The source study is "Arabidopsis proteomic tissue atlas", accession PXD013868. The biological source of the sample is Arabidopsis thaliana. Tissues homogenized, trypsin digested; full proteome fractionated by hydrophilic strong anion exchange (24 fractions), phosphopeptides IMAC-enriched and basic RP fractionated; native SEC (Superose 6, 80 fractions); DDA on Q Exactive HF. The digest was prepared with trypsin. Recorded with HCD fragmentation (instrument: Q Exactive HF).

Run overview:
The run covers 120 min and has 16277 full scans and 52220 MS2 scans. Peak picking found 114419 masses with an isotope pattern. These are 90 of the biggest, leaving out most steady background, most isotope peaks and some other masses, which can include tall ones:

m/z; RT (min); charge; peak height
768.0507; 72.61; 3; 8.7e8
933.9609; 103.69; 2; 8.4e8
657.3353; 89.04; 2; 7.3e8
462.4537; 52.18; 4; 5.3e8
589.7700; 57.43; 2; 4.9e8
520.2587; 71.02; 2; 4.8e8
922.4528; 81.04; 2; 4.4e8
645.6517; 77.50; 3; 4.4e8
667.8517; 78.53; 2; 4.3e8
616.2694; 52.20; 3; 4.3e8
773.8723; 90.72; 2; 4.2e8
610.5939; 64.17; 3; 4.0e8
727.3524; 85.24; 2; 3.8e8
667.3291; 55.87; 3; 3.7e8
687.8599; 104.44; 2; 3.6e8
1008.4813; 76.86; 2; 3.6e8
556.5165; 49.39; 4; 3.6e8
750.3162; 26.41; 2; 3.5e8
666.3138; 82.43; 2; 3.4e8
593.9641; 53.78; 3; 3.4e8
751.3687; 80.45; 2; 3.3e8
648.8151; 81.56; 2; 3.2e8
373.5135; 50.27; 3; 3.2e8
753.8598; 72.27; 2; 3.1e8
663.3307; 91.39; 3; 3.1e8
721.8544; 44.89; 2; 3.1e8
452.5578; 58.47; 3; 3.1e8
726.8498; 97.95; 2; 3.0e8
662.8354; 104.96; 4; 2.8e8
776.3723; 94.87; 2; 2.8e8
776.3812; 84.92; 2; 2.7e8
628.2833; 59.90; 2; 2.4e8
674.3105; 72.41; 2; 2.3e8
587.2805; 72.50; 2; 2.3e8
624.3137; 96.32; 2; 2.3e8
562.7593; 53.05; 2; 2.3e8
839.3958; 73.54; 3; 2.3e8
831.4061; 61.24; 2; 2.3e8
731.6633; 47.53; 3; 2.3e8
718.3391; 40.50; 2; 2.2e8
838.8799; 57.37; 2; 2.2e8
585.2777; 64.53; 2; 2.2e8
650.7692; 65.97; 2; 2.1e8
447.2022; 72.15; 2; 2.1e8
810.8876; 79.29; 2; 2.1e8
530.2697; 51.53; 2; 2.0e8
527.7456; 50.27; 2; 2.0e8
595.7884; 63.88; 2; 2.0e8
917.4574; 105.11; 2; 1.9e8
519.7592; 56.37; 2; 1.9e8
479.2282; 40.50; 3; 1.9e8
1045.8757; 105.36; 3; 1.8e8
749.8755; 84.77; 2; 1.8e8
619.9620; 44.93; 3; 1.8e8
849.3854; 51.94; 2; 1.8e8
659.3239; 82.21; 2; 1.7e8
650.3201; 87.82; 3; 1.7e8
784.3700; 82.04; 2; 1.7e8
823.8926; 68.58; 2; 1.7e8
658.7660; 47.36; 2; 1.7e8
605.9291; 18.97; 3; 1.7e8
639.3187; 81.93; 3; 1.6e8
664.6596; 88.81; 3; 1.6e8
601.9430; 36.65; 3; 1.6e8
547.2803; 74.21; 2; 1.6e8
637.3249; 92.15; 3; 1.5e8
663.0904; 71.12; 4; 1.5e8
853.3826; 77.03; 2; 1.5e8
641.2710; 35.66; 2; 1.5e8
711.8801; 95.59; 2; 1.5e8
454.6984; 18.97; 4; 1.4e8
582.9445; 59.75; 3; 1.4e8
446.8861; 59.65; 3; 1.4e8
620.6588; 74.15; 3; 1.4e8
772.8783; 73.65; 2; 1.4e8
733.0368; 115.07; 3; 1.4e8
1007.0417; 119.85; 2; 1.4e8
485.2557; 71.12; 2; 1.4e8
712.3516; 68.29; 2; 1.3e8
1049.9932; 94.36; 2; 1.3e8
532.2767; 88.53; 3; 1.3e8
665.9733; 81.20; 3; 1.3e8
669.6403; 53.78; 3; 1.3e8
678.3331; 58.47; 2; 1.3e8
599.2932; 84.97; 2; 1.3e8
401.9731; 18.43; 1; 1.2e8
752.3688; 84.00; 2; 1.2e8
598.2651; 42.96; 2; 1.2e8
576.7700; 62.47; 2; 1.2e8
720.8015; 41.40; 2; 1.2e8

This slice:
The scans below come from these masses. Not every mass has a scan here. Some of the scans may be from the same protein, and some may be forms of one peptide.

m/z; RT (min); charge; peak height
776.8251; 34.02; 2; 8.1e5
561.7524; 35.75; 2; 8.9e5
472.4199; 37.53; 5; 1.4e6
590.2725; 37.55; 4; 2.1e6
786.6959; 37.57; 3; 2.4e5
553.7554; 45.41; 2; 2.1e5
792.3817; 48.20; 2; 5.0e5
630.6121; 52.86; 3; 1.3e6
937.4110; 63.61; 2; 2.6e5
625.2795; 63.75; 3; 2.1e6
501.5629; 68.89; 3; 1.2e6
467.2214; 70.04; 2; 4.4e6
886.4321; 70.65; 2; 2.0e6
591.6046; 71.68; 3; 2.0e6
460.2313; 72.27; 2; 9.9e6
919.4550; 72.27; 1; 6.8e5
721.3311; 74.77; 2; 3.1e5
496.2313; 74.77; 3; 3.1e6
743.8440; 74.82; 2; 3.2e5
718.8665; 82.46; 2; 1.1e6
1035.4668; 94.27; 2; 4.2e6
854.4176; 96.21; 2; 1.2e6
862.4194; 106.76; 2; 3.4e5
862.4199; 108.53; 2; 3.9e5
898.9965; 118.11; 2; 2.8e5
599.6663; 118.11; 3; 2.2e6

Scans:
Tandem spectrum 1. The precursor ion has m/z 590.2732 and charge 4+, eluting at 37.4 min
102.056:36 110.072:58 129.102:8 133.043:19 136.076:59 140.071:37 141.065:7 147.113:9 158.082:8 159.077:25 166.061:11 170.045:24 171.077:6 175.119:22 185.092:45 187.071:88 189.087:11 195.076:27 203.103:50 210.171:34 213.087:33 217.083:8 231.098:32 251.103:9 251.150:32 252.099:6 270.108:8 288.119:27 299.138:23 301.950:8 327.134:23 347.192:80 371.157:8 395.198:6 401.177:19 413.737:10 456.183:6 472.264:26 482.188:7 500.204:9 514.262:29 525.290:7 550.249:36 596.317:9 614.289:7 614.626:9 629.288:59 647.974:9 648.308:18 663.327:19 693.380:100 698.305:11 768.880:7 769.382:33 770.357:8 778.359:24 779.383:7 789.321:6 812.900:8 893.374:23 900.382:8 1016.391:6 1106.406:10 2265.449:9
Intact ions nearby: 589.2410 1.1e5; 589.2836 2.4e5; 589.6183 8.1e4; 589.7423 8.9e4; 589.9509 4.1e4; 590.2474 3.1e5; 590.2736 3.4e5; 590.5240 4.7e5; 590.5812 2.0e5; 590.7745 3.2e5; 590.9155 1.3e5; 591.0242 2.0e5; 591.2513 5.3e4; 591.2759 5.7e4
Likeliest peptide: ETGETSESDNHIDIHPAVNHR
Certainty: 0.99
Matched peaks: 102.056 = a1, 110.072 = H immonium, 175.119 = y1, 203.103 = a2, 213.087 = b2-H2O, 231.098 = b2, 270.108 = b3-H2O, 288.119 = b3, 347.192 = y6++, 472.264 = y8++, 500.204 = b5-H2O, 525.290 = y4, 614.289 = y16+++, 614.626 = y16+++ iso1, 647.974 = y17+++, 648.308 = y17+++ iso1, 693.380 = y6, 769.382 = y13++, 812.900 = y14++
Likely co-fragmented peptide: RDELDC(cam)SDDINDSSK, 3+, precursor 590.25. Ions: 147.113 = y1, 401.177 = b3, 514.262 = b4, 550.249 = y5, 629.288 = b5, 663.327 = y6, 778.359 = y7, 789.321 = b6, 1106.406 = b9

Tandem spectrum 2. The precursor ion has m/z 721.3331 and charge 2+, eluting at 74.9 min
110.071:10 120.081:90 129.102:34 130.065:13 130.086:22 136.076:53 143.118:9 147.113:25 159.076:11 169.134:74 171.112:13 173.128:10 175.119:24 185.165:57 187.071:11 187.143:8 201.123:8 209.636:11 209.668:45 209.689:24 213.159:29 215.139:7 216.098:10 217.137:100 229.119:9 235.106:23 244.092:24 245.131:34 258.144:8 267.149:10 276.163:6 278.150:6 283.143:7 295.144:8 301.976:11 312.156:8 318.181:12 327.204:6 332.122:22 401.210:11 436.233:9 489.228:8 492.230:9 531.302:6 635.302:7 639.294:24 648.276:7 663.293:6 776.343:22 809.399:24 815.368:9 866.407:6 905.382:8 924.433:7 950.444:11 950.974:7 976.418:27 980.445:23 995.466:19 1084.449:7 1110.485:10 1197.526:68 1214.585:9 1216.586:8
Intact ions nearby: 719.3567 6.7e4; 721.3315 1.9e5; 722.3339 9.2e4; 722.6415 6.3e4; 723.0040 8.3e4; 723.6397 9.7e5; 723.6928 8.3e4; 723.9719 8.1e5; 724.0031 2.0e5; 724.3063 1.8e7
Likeliest peptide: LMSDADGLFSEEK
Certainty: 0.99
Matched peaks: 120.081 = F immonium, 129.102 = y1-H2O, 130.086 = y1-NH3, 147.113 = y1, 217.137 = a2, 244.092 = int. ADG, 245.131 = b2, 258.144 = y2-H2O, 318.181 = int. GLF, 489.228 = y9-H2O++, 492.230 = y4, 639.294 = y5, 809.399 = y7, 924.433 = y8, 950.444 = b9, 995.466 = y9, 1110.485 = y10, 1197.526 = y11

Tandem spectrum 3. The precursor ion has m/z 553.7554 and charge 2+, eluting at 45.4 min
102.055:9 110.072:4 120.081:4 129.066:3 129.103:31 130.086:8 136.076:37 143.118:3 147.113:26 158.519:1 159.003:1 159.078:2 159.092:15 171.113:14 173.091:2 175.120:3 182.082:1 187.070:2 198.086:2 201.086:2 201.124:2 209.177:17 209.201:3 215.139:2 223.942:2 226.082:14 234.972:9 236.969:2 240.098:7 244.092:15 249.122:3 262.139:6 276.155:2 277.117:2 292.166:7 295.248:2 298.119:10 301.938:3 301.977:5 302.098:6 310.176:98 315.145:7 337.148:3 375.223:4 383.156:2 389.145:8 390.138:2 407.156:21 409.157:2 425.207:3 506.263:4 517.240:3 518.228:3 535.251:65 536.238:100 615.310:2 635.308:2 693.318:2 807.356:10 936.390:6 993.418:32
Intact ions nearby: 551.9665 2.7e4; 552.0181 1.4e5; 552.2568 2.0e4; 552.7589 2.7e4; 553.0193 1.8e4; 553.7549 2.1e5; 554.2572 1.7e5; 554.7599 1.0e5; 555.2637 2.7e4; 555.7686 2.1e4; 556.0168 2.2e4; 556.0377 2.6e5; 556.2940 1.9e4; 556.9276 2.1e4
Likeliest peptide: IGEGDEMIDK
Certainty: 0.99
Matched peaks: 102.055 = E immonium, 129.103 = y1-H2O, 130.086 = y1-NH3, 143.118 = a2, 147.113 = y1, 171.113 = b2, 262.139 = y2, 375.223 = y3, 506.263 = y4, 635.308 = y5, 807.356 = y7, 936.390 = y8, 993.418 = y9

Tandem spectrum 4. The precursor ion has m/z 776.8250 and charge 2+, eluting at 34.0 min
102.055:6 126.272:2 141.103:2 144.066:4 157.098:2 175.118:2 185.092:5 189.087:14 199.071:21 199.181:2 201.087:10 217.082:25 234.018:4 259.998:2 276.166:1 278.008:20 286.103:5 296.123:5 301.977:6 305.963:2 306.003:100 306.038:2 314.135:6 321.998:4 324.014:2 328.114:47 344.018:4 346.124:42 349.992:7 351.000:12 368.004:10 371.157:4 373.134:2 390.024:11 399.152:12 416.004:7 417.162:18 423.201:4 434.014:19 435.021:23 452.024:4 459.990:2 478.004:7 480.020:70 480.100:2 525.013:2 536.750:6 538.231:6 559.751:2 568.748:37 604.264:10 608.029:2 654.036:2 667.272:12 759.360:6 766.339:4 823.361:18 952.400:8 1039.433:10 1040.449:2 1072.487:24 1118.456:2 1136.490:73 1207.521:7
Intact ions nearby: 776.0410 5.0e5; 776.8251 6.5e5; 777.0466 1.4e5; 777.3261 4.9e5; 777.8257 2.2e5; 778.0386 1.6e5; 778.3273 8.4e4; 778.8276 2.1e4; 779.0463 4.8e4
Likeliest peptide: DTEAPSEGVEDM(ox)TR
Certainty: 0.99
Matched peaks: 102.055 = E immonium, 157.098 = int. GV, 175.118 = y1, 185.092 = int. PS, 189.087 = a2, 199.071 = b2-H2O, 201.087 = int. EA, 217.082 = b2, 276.166 = y2, 296.123 = int. PSE-H2O, 314.135 = int. PSE, 328.114 = b3-H2O, 346.124 = b3, 371.157 = int. PSEG, 399.152 = b4-H2O, 417.162 = b4, 423.201 = y3, 536.750 = y10-CH4SO++, 538.231 = y4, 568.748 = y10++, 604.264 = y11++, 667.272 = y5, 759.360 = y7-CH4SO, 766.339 = y6, 823.361 = y7, 952.400 = y8, 1039.433 = y9, 1072.487 = y10-CH4SO, 1136.490 = y10, 1207.521 = y11

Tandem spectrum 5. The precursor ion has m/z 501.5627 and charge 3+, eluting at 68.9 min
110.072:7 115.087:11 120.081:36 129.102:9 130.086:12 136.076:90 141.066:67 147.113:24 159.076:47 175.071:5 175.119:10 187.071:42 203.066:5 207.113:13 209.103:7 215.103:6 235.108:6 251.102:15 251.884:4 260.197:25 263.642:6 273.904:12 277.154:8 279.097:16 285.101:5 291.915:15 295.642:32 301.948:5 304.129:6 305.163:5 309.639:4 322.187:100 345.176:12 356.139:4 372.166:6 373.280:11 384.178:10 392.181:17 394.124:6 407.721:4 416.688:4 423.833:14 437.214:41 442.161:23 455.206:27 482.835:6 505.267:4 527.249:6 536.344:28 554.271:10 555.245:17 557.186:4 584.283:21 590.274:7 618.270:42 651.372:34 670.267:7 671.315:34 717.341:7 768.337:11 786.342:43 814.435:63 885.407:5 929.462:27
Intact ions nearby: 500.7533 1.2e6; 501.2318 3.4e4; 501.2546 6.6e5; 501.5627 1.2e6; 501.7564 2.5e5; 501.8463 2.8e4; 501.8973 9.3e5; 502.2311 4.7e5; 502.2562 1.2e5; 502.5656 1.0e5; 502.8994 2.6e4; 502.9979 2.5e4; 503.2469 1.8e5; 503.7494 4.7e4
Likeliest peptide: VM(ox)HAYVDSFDFR
Certainty: 0.99
Matched peaks: 110.072 = H immonium, 120.081 = F immonium, 136.076 = Y immonium, 175.071 = int. DS-CO, 175.119 = y1, 203.066 = int. DS, 207.113 = int. AY-CO, 209.103 = int. HA, 215.103 = int. VD, 235.108 = int. AY, 285.101 = int. M(ox)H, 305.163 = y2-NH3, 309.639 = b5++, 322.187 = y2, 356.139 = int. M(ox)HA, 372.166 = int. HAY, 416.688 = b7++, 437.214 = y3, 455.206 = b4, 554.271 = b5-CH4SO, 584.283 = y4, 590.274 = a5, 618.270 = b5, 671.315 = y5, 717.341 = b6, 768.337 = y6-H2O, 786.342 = y6, 885.407 = y7
Likely co-fragmented peptide: ADYDYLIK, 2+, precursor 500.75. Ions: 147.113 = y1, 187.071 = b2, 260.197 = y2, 373.280 = y3, 536.344 = y4, 651.372 = y5, 814.435 = y6, 929.462 = y7

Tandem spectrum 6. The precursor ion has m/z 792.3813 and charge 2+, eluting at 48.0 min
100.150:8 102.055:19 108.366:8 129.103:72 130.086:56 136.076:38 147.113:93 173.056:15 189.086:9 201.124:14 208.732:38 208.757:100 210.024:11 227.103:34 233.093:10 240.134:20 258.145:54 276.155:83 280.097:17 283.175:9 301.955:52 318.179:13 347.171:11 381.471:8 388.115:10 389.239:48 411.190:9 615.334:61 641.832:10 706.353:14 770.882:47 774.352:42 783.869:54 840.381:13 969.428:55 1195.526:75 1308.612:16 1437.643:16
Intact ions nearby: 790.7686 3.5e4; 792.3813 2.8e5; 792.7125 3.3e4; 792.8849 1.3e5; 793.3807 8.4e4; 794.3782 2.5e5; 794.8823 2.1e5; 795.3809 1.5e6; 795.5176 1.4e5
Likeliest peptide: (carb)-EEPVRGEEPEIEK
Certainty: 0.85
Competing matches: something unlisted - 0.15
Matched peaks: 102.055 = E immonium, 129.103 = y1-H2O, 130.086 = y1-NH3, 147.113 = y1, 173.056 = b1, 227.103 = int. EP, 258.145 = y2-H2O, 276.155 = y2, 347.171 = b6-H2O++, 389.239 = y3, 615.334 = y5, 641.832 = y11++, 706.353 = y12++, 783.869 = precursor-NH3++, 840.381 = b7, 969.428 = b8, 1195.526 = b10, 1308.612 = b11, 1437.643 = b12

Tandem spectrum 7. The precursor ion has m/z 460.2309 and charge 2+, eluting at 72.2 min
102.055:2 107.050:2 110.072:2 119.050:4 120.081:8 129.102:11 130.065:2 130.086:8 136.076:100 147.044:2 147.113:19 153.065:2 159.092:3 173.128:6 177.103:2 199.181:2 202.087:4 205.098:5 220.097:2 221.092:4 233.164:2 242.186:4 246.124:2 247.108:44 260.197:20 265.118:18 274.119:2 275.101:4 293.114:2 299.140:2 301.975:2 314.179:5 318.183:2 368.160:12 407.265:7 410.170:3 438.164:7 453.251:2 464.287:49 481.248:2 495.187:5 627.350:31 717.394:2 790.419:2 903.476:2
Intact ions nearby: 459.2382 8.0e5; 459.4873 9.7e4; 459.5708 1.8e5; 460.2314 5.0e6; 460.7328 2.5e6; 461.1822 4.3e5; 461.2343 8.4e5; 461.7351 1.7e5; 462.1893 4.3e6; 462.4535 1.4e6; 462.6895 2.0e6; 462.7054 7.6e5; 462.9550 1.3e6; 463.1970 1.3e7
Likeliest peptide: EYYGFLK
Certainty: 0.99
Matched peaks: 102.055 = a1, 120.081 = F immonium, 129.102 = y1-H2O, 130.086 = y1-NH3, 136.076 = Y immonium, 147.113 = y1, 177.103 = int. GF-CO, 205.098 = int. GF, 221.092 = int. YG, 242.186 = y2-H2O, 260.197 = y2, 265.118 = a2, 275.101 = b2-H2O, 293.114 = b2, 314.179 = y5++, 318.183 = int. GFL, 368.160 = int. YGF, 407.265 = y3, 438.164 = b3-H2O, 464.287 = y4, 481.248 = int. YGFL, 495.187 = b4-H2O, 627.350 = y5, 790.419 = y6

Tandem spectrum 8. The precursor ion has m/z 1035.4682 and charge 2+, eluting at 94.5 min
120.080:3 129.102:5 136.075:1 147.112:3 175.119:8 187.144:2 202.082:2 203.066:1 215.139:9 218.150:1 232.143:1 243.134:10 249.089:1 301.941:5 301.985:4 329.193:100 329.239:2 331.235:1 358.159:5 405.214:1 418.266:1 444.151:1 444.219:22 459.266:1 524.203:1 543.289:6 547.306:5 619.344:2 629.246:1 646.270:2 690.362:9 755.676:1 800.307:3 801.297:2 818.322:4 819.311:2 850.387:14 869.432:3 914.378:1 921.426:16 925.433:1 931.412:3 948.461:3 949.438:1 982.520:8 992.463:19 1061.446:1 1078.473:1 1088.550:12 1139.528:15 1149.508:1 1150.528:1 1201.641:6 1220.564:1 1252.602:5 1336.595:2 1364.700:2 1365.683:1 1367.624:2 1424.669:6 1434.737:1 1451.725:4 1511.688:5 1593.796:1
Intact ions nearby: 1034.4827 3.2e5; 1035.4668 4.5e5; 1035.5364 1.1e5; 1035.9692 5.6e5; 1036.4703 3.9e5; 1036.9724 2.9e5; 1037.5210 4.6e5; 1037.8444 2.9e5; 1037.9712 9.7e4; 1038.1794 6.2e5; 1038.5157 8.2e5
Likeliest peptide: LEDSNSGDLFAAC(cam)FVDPGR
Certainty: 0.99
Matched peaks: 120.080 = F immonium, 175.119 = y1, 202.082 = int. SN, 203.066 = int. DS, 215.139 = a2, 232.143 = y2, 243.134 = b2, 329.193 = y3, 358.159 = b3, 444.219 = y4, 543.289 = y5, 629.246 = b6-NH3, 646.270 = b6, 690.362 = y6, 800.307 = b8-H2O, 801.297 = b8-NH3, 818.322 = b8, 850.387 = y7, 914.378 = b9-NH3, 921.426 = y8, 931.412 = b9, 992.463 = y9, 1061.446 = b10-NH3, 1078.473 = b10, 1139.528 = y10, 1149.508 = b11, 1220.564 = b12, 1252.602 = y11, 1367.624 = y12, 1424.669 = y13, 1511.688 = y14

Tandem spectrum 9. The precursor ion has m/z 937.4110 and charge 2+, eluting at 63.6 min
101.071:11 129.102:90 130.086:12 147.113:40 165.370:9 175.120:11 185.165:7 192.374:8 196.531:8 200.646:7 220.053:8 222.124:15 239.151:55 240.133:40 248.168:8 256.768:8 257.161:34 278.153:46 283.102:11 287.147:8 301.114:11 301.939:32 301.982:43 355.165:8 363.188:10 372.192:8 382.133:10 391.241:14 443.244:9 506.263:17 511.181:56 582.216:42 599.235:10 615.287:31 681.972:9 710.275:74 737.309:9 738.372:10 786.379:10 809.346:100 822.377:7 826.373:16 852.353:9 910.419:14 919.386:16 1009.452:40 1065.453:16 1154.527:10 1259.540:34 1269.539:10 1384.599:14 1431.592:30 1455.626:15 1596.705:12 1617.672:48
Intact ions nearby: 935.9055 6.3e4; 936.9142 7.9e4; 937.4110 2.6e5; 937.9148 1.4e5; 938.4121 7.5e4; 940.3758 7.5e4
Likeliest peptide: KQWGDSYAETSDDLMK
Certainty: 0.90
Matched peaks: 101.071 = Q immonium, 129.102 = y1-H2O, 130.086 = y1-NH3, 147.113 = y1, 239.151 = b2-H2O, 240.133 = b2-NH3, 257.161 = b2, 278.153 = y2, 391.241 = y3, 443.244 = b3, 506.263 = y4, 615.287 = b5, 809.346 = y14++, 919.386 = b8-NH3, 1009.452 = y9, 1065.453 = b9, 1259.540 = y11, 1431.592 = y13, 1617.672 = y14

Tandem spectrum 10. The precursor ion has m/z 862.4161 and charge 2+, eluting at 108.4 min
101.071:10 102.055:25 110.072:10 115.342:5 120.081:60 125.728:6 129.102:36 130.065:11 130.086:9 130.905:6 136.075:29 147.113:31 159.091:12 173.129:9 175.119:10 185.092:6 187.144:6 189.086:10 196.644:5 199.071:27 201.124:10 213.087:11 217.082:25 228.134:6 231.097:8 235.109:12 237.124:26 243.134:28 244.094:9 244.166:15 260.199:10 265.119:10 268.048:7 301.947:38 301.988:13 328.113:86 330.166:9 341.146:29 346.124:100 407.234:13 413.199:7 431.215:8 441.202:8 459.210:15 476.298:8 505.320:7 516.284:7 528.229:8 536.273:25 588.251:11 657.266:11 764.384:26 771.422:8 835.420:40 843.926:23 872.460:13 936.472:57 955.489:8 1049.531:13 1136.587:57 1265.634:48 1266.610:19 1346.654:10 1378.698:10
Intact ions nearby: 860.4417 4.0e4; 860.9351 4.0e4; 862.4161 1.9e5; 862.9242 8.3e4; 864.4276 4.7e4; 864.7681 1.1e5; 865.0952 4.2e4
Likeliest peptide: DTEIESLTAEVEM(ox)LK
Certainty: 0.99
Matched peaks: 102.055 = E immonium, 129.102 = y1-H2O, 130.086 = y1-NH3, 147.113 = y1, 173.129 = int. SL-CO, 189.086 = a2, 199.071 = b2-H2O, 201.124 = int. SL, 213.087 = int. TE-H2O, 217.082 = b2, 231.097 = int. TE, 243.134 = int. EI, 260.199 = y2, 328.113 = b3-H2O, 330.166 = int. IES, 346.124 = b3, 407.234 = y3, 431.215 = a4, 441.202 = b4-H2O, 459.210 = b4, 516.284 = y9-H2O++, 536.273 = y4, 588.251 = b5, 657.266 = b6-H2O, 764.384 = y6, 771.422 = y7-CH4SO, 835.420 = y7, 936.472 = y8, 1136.587 = y10, 1265.634 = y11, 1378.698 = y12

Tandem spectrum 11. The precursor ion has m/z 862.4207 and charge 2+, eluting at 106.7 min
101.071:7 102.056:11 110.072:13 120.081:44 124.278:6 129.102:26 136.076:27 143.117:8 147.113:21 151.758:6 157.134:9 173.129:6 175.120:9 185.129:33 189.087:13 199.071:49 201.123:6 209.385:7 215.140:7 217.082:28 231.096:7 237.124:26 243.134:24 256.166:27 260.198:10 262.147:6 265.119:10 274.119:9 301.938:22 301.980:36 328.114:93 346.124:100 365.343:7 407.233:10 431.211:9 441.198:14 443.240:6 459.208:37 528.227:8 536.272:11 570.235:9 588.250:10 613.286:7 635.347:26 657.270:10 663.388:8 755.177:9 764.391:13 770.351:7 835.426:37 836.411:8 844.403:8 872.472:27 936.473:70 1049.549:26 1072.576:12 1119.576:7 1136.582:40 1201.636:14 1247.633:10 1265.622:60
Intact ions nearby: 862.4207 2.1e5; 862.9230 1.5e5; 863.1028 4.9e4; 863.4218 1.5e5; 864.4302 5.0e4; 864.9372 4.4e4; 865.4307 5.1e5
Same precursor as scan 10, but 2 min earlier. Shared peaks include scan 10's y2, y3, y4, y6, y7, y8, y10 and y11.
Likeliest peptide: DTEIESLTAEVEM(ox)LK
Certainty: 0.99
Matched peaks: 102.056 = E immonium, 129.102 = y1-H2O, 147.113 = y1, 173.129 = int. SL-CO, 189.087 = a2, 199.071 = b2-H2O, 201.123 = int. SL, 215.140 = int. LT, 217.082 = b2, 231.096 = int. TE, 243.134 = int. EI, 260.198 = y2, 328.114 = b3-H2O, 346.124 = b3, 407.233 = y3, 431.211 = a4, 441.198 = b4-H2O, 459.208 = b4, 536.272 = y4, 570.235 = b5-H2O, 588.250 = b5, 635.347 = y5, 657.270 = b6-H2O, 764.391 = y6, 770.351 = b7-H2O, 835.426 = y7, 872.472 = y8-CH4SO, 936.473 = y8, 1049.549 = y9, 1119.576 = y10-NH3, 1136.582 = y10, 1201.636 = y11-CH4SO, 1247.633 = y11-H2O, 1265.622 = y11

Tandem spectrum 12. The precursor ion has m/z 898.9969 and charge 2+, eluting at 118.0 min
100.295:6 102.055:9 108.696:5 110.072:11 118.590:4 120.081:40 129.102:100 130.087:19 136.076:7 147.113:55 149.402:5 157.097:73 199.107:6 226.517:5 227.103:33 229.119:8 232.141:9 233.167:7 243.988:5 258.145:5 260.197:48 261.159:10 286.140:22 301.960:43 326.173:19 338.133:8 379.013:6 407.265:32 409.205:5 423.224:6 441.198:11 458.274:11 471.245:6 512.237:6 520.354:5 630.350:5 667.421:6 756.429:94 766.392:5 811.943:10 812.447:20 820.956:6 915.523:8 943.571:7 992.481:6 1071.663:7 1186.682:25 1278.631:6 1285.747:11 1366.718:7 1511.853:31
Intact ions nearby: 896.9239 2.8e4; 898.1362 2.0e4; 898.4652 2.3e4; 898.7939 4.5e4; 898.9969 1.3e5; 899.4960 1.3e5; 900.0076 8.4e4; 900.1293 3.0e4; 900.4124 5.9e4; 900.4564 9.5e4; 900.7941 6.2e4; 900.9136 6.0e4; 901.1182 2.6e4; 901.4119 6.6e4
Likeliest peptide: GVEPEVDKYLFLFLK
Certainty: 0.99
Matched peaks: 102.055 = E immonium, 120.081 = F immonium, 129.102 = a2, 130.087 = y1-NH3, 136.076 = Y immonium, 147.113 = y1, 157.097 = b2, 199.107 = int. EP-CO, 227.103 = int. EP, 229.119 = int. VE, 233.167 = int. LF-CO, 258.145 = a3, 260.197 = y2, 261.159 = int. LF, 286.140 = b3, 326.173 = int. VEP, 407.265 = y3, 441.198 = int. PEVD, 512.237 = b5, 520.354 = y4, 667.421 = y5, 756.429 = y12++, 811.943 = y13-H2O++, 812.447 = y13-NH3++, 820.956 = y13++, 943.571 = y7, 1071.663 = y8, 1186.682 = y9, 1285.747 = y10, 1511.853 = y12

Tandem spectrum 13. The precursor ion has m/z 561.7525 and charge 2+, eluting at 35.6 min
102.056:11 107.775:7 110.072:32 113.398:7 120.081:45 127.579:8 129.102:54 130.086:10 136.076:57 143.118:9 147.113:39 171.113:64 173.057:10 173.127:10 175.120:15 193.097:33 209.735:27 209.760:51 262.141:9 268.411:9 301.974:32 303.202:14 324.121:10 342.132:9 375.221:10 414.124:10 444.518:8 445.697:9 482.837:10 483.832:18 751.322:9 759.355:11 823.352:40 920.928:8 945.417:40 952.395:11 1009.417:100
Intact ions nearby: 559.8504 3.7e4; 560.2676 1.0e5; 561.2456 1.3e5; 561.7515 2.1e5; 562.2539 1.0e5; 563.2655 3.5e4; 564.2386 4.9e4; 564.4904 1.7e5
Compared with scan 3, the neutral mass is about 15.99 Da heavier. Recurring here: that scan's b2, y1, y2 and y3. Moved by the same mass: scan 3's y7 to 823.352, y8 to 952.395, y9 to 1009.417.
Likeliest peptide: IGEGDEM(ox)IDK
Certainty: 0.99
Matched peaks: 102.056 = E immonium, 129.102 = y1-H2O, 130.086 = y1-NH3, 143.118 = a2, 147.113 = y1, 171.113 = b2, 262.141 = y2, 375.221 = y3, 759.355 = y7-CH4SO, 823.352 = y7, 945.417 = y9-CH4SO, 952.395 = y8, 1009.417 = y9

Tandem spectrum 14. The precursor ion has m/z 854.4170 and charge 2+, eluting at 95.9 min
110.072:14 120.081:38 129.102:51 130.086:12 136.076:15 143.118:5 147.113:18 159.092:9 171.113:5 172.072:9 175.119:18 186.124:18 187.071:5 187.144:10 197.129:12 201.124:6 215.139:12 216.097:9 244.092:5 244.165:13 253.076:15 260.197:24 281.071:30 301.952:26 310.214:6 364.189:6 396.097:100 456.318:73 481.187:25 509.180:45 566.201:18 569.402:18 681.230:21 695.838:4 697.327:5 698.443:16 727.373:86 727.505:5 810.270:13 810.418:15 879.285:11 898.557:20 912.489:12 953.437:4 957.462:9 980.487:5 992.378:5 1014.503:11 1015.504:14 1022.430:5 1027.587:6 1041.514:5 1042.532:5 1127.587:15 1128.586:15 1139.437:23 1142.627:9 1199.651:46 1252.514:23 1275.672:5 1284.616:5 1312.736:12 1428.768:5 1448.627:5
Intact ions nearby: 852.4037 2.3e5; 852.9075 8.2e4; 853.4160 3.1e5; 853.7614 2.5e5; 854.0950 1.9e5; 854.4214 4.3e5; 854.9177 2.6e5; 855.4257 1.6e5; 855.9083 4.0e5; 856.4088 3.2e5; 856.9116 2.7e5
Likeliest peptide: C(pyrocam)HDLGDESIELPVLK
Certainty: 0.75
Competing matches: something unlisted - 0.25
Matched peaks: 110.072 = H immonium, 129.102 = y1-H2O, 130.086 = y1-NH3, 143.118 = int. LG-CO, 147.113 = y1, 171.113 = int. LG, 197.129 = int. PV, 201.124 = int. SI, 253.076 = a2, 260.197 = y2, 281.071 = b2, 310.214 = int. LPV, 396.097 = b3, 456.318 = y4, 481.187 = a4, 509.180 = b4, 566.201 = b5, 569.402 = y5, 681.230 = b6, 698.443 = y6, 810.270 = b7, 879.285 = b8-H2O, 898.557 = y8, 992.378 = b9-H2O, 1139.437 = b10, 1142.627 = y10, 1199.651 = y11, 1252.514 = b11, 1312.736 = y12, 1448.627 = b13

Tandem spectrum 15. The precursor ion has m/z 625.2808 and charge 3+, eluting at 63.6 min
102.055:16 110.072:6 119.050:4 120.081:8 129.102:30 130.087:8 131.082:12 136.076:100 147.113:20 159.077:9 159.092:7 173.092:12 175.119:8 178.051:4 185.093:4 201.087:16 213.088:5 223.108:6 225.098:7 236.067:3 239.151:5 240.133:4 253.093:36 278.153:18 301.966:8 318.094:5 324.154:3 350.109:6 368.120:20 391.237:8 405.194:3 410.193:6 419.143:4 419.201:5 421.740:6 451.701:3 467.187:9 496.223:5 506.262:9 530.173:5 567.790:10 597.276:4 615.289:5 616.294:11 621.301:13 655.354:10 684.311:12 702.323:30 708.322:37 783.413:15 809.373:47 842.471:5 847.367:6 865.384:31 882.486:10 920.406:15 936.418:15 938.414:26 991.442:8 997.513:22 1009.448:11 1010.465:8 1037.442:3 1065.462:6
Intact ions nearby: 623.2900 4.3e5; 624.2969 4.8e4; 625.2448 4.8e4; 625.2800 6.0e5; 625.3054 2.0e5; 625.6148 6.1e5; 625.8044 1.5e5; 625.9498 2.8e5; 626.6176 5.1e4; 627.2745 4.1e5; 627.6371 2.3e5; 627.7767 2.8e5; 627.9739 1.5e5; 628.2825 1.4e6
The same neutral mass as scan 9, in a different charge state and at about the same time. Recurring here: scan 9's b5, b9, y1, y2, y3, y4 and y9.
Likeliest peptide: KQWGDSYAETSDDLMK
Certainty: 0.99
Matched peaks: 102.055 = E immonium, 129.102 = y1-H2O, 130.087 = y1-NH3, 136.076 = Y immonium, 147.113 = y1, 159.092 = W immonium, 173.092 = int. AE-CO, 201.087 = int. AE, 239.151 = b2-H2O, 240.133 = b2-NH3, 278.153 = y2, 318.094 = int. SDD, 391.237 = y3, 405.194 = y7++, 419.143 = int. TSDD, 496.223 = y9-H2O++, 506.262 = y4, 597.276 = b5-H2O, 615.289 = b5, 684.311 = b6-H2O, 702.323 = b6, 708.322 = y6, 809.373 = y7, 847.367 = b7-H2O, 865.384 = b7, 920.406 = y8-H2O, 936.418 = b8, 938.414 = y8, 991.442 = y9-H2O, 1009.448 = y9, 1065.462 = b9

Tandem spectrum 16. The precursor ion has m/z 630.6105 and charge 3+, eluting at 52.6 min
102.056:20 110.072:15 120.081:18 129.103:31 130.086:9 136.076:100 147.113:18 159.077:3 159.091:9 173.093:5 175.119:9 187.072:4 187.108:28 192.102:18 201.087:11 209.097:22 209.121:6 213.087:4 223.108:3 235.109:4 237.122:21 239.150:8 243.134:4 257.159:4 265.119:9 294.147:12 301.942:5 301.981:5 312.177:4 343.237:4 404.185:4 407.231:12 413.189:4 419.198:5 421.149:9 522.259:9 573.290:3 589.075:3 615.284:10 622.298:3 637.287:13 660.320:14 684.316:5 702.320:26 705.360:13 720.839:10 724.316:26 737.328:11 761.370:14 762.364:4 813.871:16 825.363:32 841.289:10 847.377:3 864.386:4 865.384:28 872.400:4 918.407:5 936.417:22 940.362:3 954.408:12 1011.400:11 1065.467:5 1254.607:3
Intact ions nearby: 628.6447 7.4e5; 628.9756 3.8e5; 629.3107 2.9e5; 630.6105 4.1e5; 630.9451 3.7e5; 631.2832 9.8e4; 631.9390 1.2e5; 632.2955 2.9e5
Compared with scan 15, this peptide measures about 15.99 Da heavier. Recurring here: scan 15's b5, b6, b7, b8, b9 and y1. Moved by the same mass: scan 15's y2 to 294.147, y3 to 407.231, y4 to 522.259, y6 to 724.316, y7 to 825.363.
Likeliest peptide: KQWGDSYAETSDDLM(ox)K
Certainty: 0.99
Matched peaks: 102.056 = E immonium, 129.103 = y1-H2O, 130.086 = y1-NH3, 136.076 = Y immonium, 147.113 = y1, 159.091 = W immonium, 173.093 = int. AE-CO, 201.087 = int. AE, 235.109 = int. YA, 239.150 = b2-H2O, 257.159 = b2, 294.147 = y2, 404.185 = y7-H2O++, 407.231 = y3, 413.189 = y7++, 522.259 = y4, 573.290 = y5-CH4SO, 615.284 = b5, 637.287 = y5, 660.320 = y6-CH4SO, 684.316 = b6-H2O, 702.320 = b6, 724.316 = y6, 761.370 = y7-CH4SO, 825.363 = y7, 847.377 = b7-H2O, 865.384 = b7, 918.407 = b8-H2O, 936.417 = b8, 954.408 = y8, 1065.467 = b9

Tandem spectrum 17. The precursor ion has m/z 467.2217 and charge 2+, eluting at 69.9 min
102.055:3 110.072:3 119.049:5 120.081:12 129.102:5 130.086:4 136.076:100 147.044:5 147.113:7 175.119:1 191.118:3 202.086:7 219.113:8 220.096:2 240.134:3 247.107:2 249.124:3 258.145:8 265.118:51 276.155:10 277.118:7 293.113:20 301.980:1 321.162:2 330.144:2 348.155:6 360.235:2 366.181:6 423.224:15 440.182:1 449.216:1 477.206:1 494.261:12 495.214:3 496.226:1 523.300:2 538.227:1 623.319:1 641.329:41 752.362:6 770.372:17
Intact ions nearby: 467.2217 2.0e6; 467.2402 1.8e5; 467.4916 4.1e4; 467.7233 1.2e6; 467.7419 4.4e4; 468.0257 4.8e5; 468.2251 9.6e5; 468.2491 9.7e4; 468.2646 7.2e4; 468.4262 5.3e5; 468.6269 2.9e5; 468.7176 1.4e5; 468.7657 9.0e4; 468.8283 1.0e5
Likeliest peptide: YEFAFEK
Certainty: 0.99
Matched peaks: 102.055 = E immonium, 120.081 = F immonium, 129.102 = y1-H2O, 130.086 = y1-NH3, 136.076 = Y immonium, 147.113 = y1, 191.118 = int. FA-CO, 219.113 = int. FA, 249.124 = int. EF-CO, 258.145 = y2-H2O, 265.118 = a2, 276.155 = y2, 277.118 = int. EF, 293.113 = b2, 330.144 = int. EFA-H2O, 348.155 = int. EFA, 366.181 = int. FAF, 423.224 = y3, 440.182 = b3, 494.261 = y4, 623.319 = y5-H2O, 641.329 = y5, 752.362 = y6-H2O, 770.372 = y6

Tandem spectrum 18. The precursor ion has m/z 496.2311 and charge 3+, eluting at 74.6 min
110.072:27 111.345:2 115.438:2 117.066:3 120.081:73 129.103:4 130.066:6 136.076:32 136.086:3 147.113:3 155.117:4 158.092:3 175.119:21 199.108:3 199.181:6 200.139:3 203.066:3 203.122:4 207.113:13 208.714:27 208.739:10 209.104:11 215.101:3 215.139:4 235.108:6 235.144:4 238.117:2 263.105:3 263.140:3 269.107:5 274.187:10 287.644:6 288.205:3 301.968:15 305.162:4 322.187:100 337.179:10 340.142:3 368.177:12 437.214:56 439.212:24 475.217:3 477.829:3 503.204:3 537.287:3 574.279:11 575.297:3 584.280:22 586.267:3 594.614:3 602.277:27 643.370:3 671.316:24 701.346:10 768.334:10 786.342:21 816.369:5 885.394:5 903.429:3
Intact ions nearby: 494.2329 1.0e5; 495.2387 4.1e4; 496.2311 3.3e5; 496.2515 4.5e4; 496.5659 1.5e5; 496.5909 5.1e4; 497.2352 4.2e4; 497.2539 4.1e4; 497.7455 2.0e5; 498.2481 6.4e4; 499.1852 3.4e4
Compared with scan 5, this peptide measures about 15.99 Da lighter. The peaks in common include that scan's y1, y2, y3, y4, y5 and y6. Moved by the same mass: scan 5's b4 to 439.212, b5 to 602.277, b6 to 701.346.
Likeliest peptide: VMHAYVDSFDFR
Certainty: 0.99
Matched peaks: 110.072 = H immonium, 120.081 = F immonium, 136.076 = Y immonium, 158.092 = y1-NH3, 175.119 = y1, 203.066 = int. DS, 203.122 = a2, 207.113 = int. AY-CO, 209.104 = int. HA, 215.101 = int. VD, 235.108 = int. AY, 235.144 = int. YV-CO, 263.105 = int. FD, 263.140 = int. YV, 269.107 = int. MH, 305.162 = y2-NH3, 322.187 = y2, 340.142 = int. MHA, 368.177 = b3, 437.214 = y3, 439.212 = b4, 503.204 = int. MHAY, 574.279 = a5, 584.280 = y4, 602.277 = b5, 671.316 = y5, 701.346 = b6, 768.334 = y6-H2O, 786.342 = y6, 816.369 = b7

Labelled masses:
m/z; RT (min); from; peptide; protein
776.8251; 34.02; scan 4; DTEAPSEGVEDM(ox)TR; XI-J
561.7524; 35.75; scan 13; IGEGDEM(ox)IDK; PNM1
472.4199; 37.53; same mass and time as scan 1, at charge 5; ETGETSESDNHIDIHPAVNHR; At1g03900
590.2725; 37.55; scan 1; ETGETSESDNHIDIHPAVNHR; At1g03900
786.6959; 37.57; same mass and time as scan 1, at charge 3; ETGETSESDNHIDIHPAVNHR; At1g03900
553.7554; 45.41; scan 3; IGEGDEMIDK; PNM1
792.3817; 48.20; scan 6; (carb)-EEPVRGEEPEIEK; Uncharacterized protein At2g15860 (Q9XIL7)
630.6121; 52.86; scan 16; KQWGDSYAETSDDLM(ox)K; BIG2
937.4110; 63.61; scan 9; KQWGDSYAETSDDLMK; BIG2
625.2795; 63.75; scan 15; KQWGDSYAETSDDLMK; BIG2
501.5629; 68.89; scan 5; VM(ox)HAYVDSFDFR; BIG2
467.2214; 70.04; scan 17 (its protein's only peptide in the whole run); YEFAFEK; At3g11230 (rests on one peptide)
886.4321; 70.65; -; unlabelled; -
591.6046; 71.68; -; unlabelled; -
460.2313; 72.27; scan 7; EYYGFLK; PNM1
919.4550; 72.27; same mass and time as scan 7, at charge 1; EYYGFLK; PNM1
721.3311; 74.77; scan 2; LMSDADGLFSEEK; BIG2
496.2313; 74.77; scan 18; VMHAYVDSFDFR; BIG2
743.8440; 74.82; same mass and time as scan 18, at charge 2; VMHAYVDSFDFR; BIG2
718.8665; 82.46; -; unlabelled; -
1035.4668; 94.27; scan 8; LEDSNSGDLFAAC(cam)FVDPGR; At1g03900
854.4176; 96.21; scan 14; C(pyrocam)HDLGDESIELPVLK (uncertain); BIG2, if the peptide is right
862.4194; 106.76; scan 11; DTEIESLTAEVEM(ox)LK; XI-J
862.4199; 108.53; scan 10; DTEIESLTAEVEM(ox)LK; XI-J
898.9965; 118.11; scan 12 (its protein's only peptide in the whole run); GVEPEVDKYLFLFLK; ATG3 (rests on one peptide)
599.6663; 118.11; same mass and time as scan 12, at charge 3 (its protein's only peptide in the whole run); GVEPEVDKYLFLFLK; ATG3 (rests on one peptide)

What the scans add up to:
- Scans 1 and 8: 2 peptides of Uncharacterized protein At1g03900 (At1g03900, Q681Q7). These scans cover residues 65-83 and 143-163 of its 272 residues.
- Scans 2, 5, 9, 15, 16 and 18: 3 peptides of Brefeldin A-inhibited guanine nucleotide-exchange protein 2 (BIG2, Q9LZX8). These scans cover residues 681-692, 832-847 and 1490-1502 of its 1793 residues. Scan 14 may belong here too.
- Scans 3, 7 and 13: 2 peptides of Small ribosomal subunit protein mL104 (rPPR9) (PNM1, Q9FME4). These scans cover residues 373-382 and 396-402 of its 521 residues.
- Scans 4, 10 and 11: 2 peptides of Myosin-16 (XI-J, Q9M2K0). These scans cover residues 54-67 and 1079-1093 of its 1242 residues.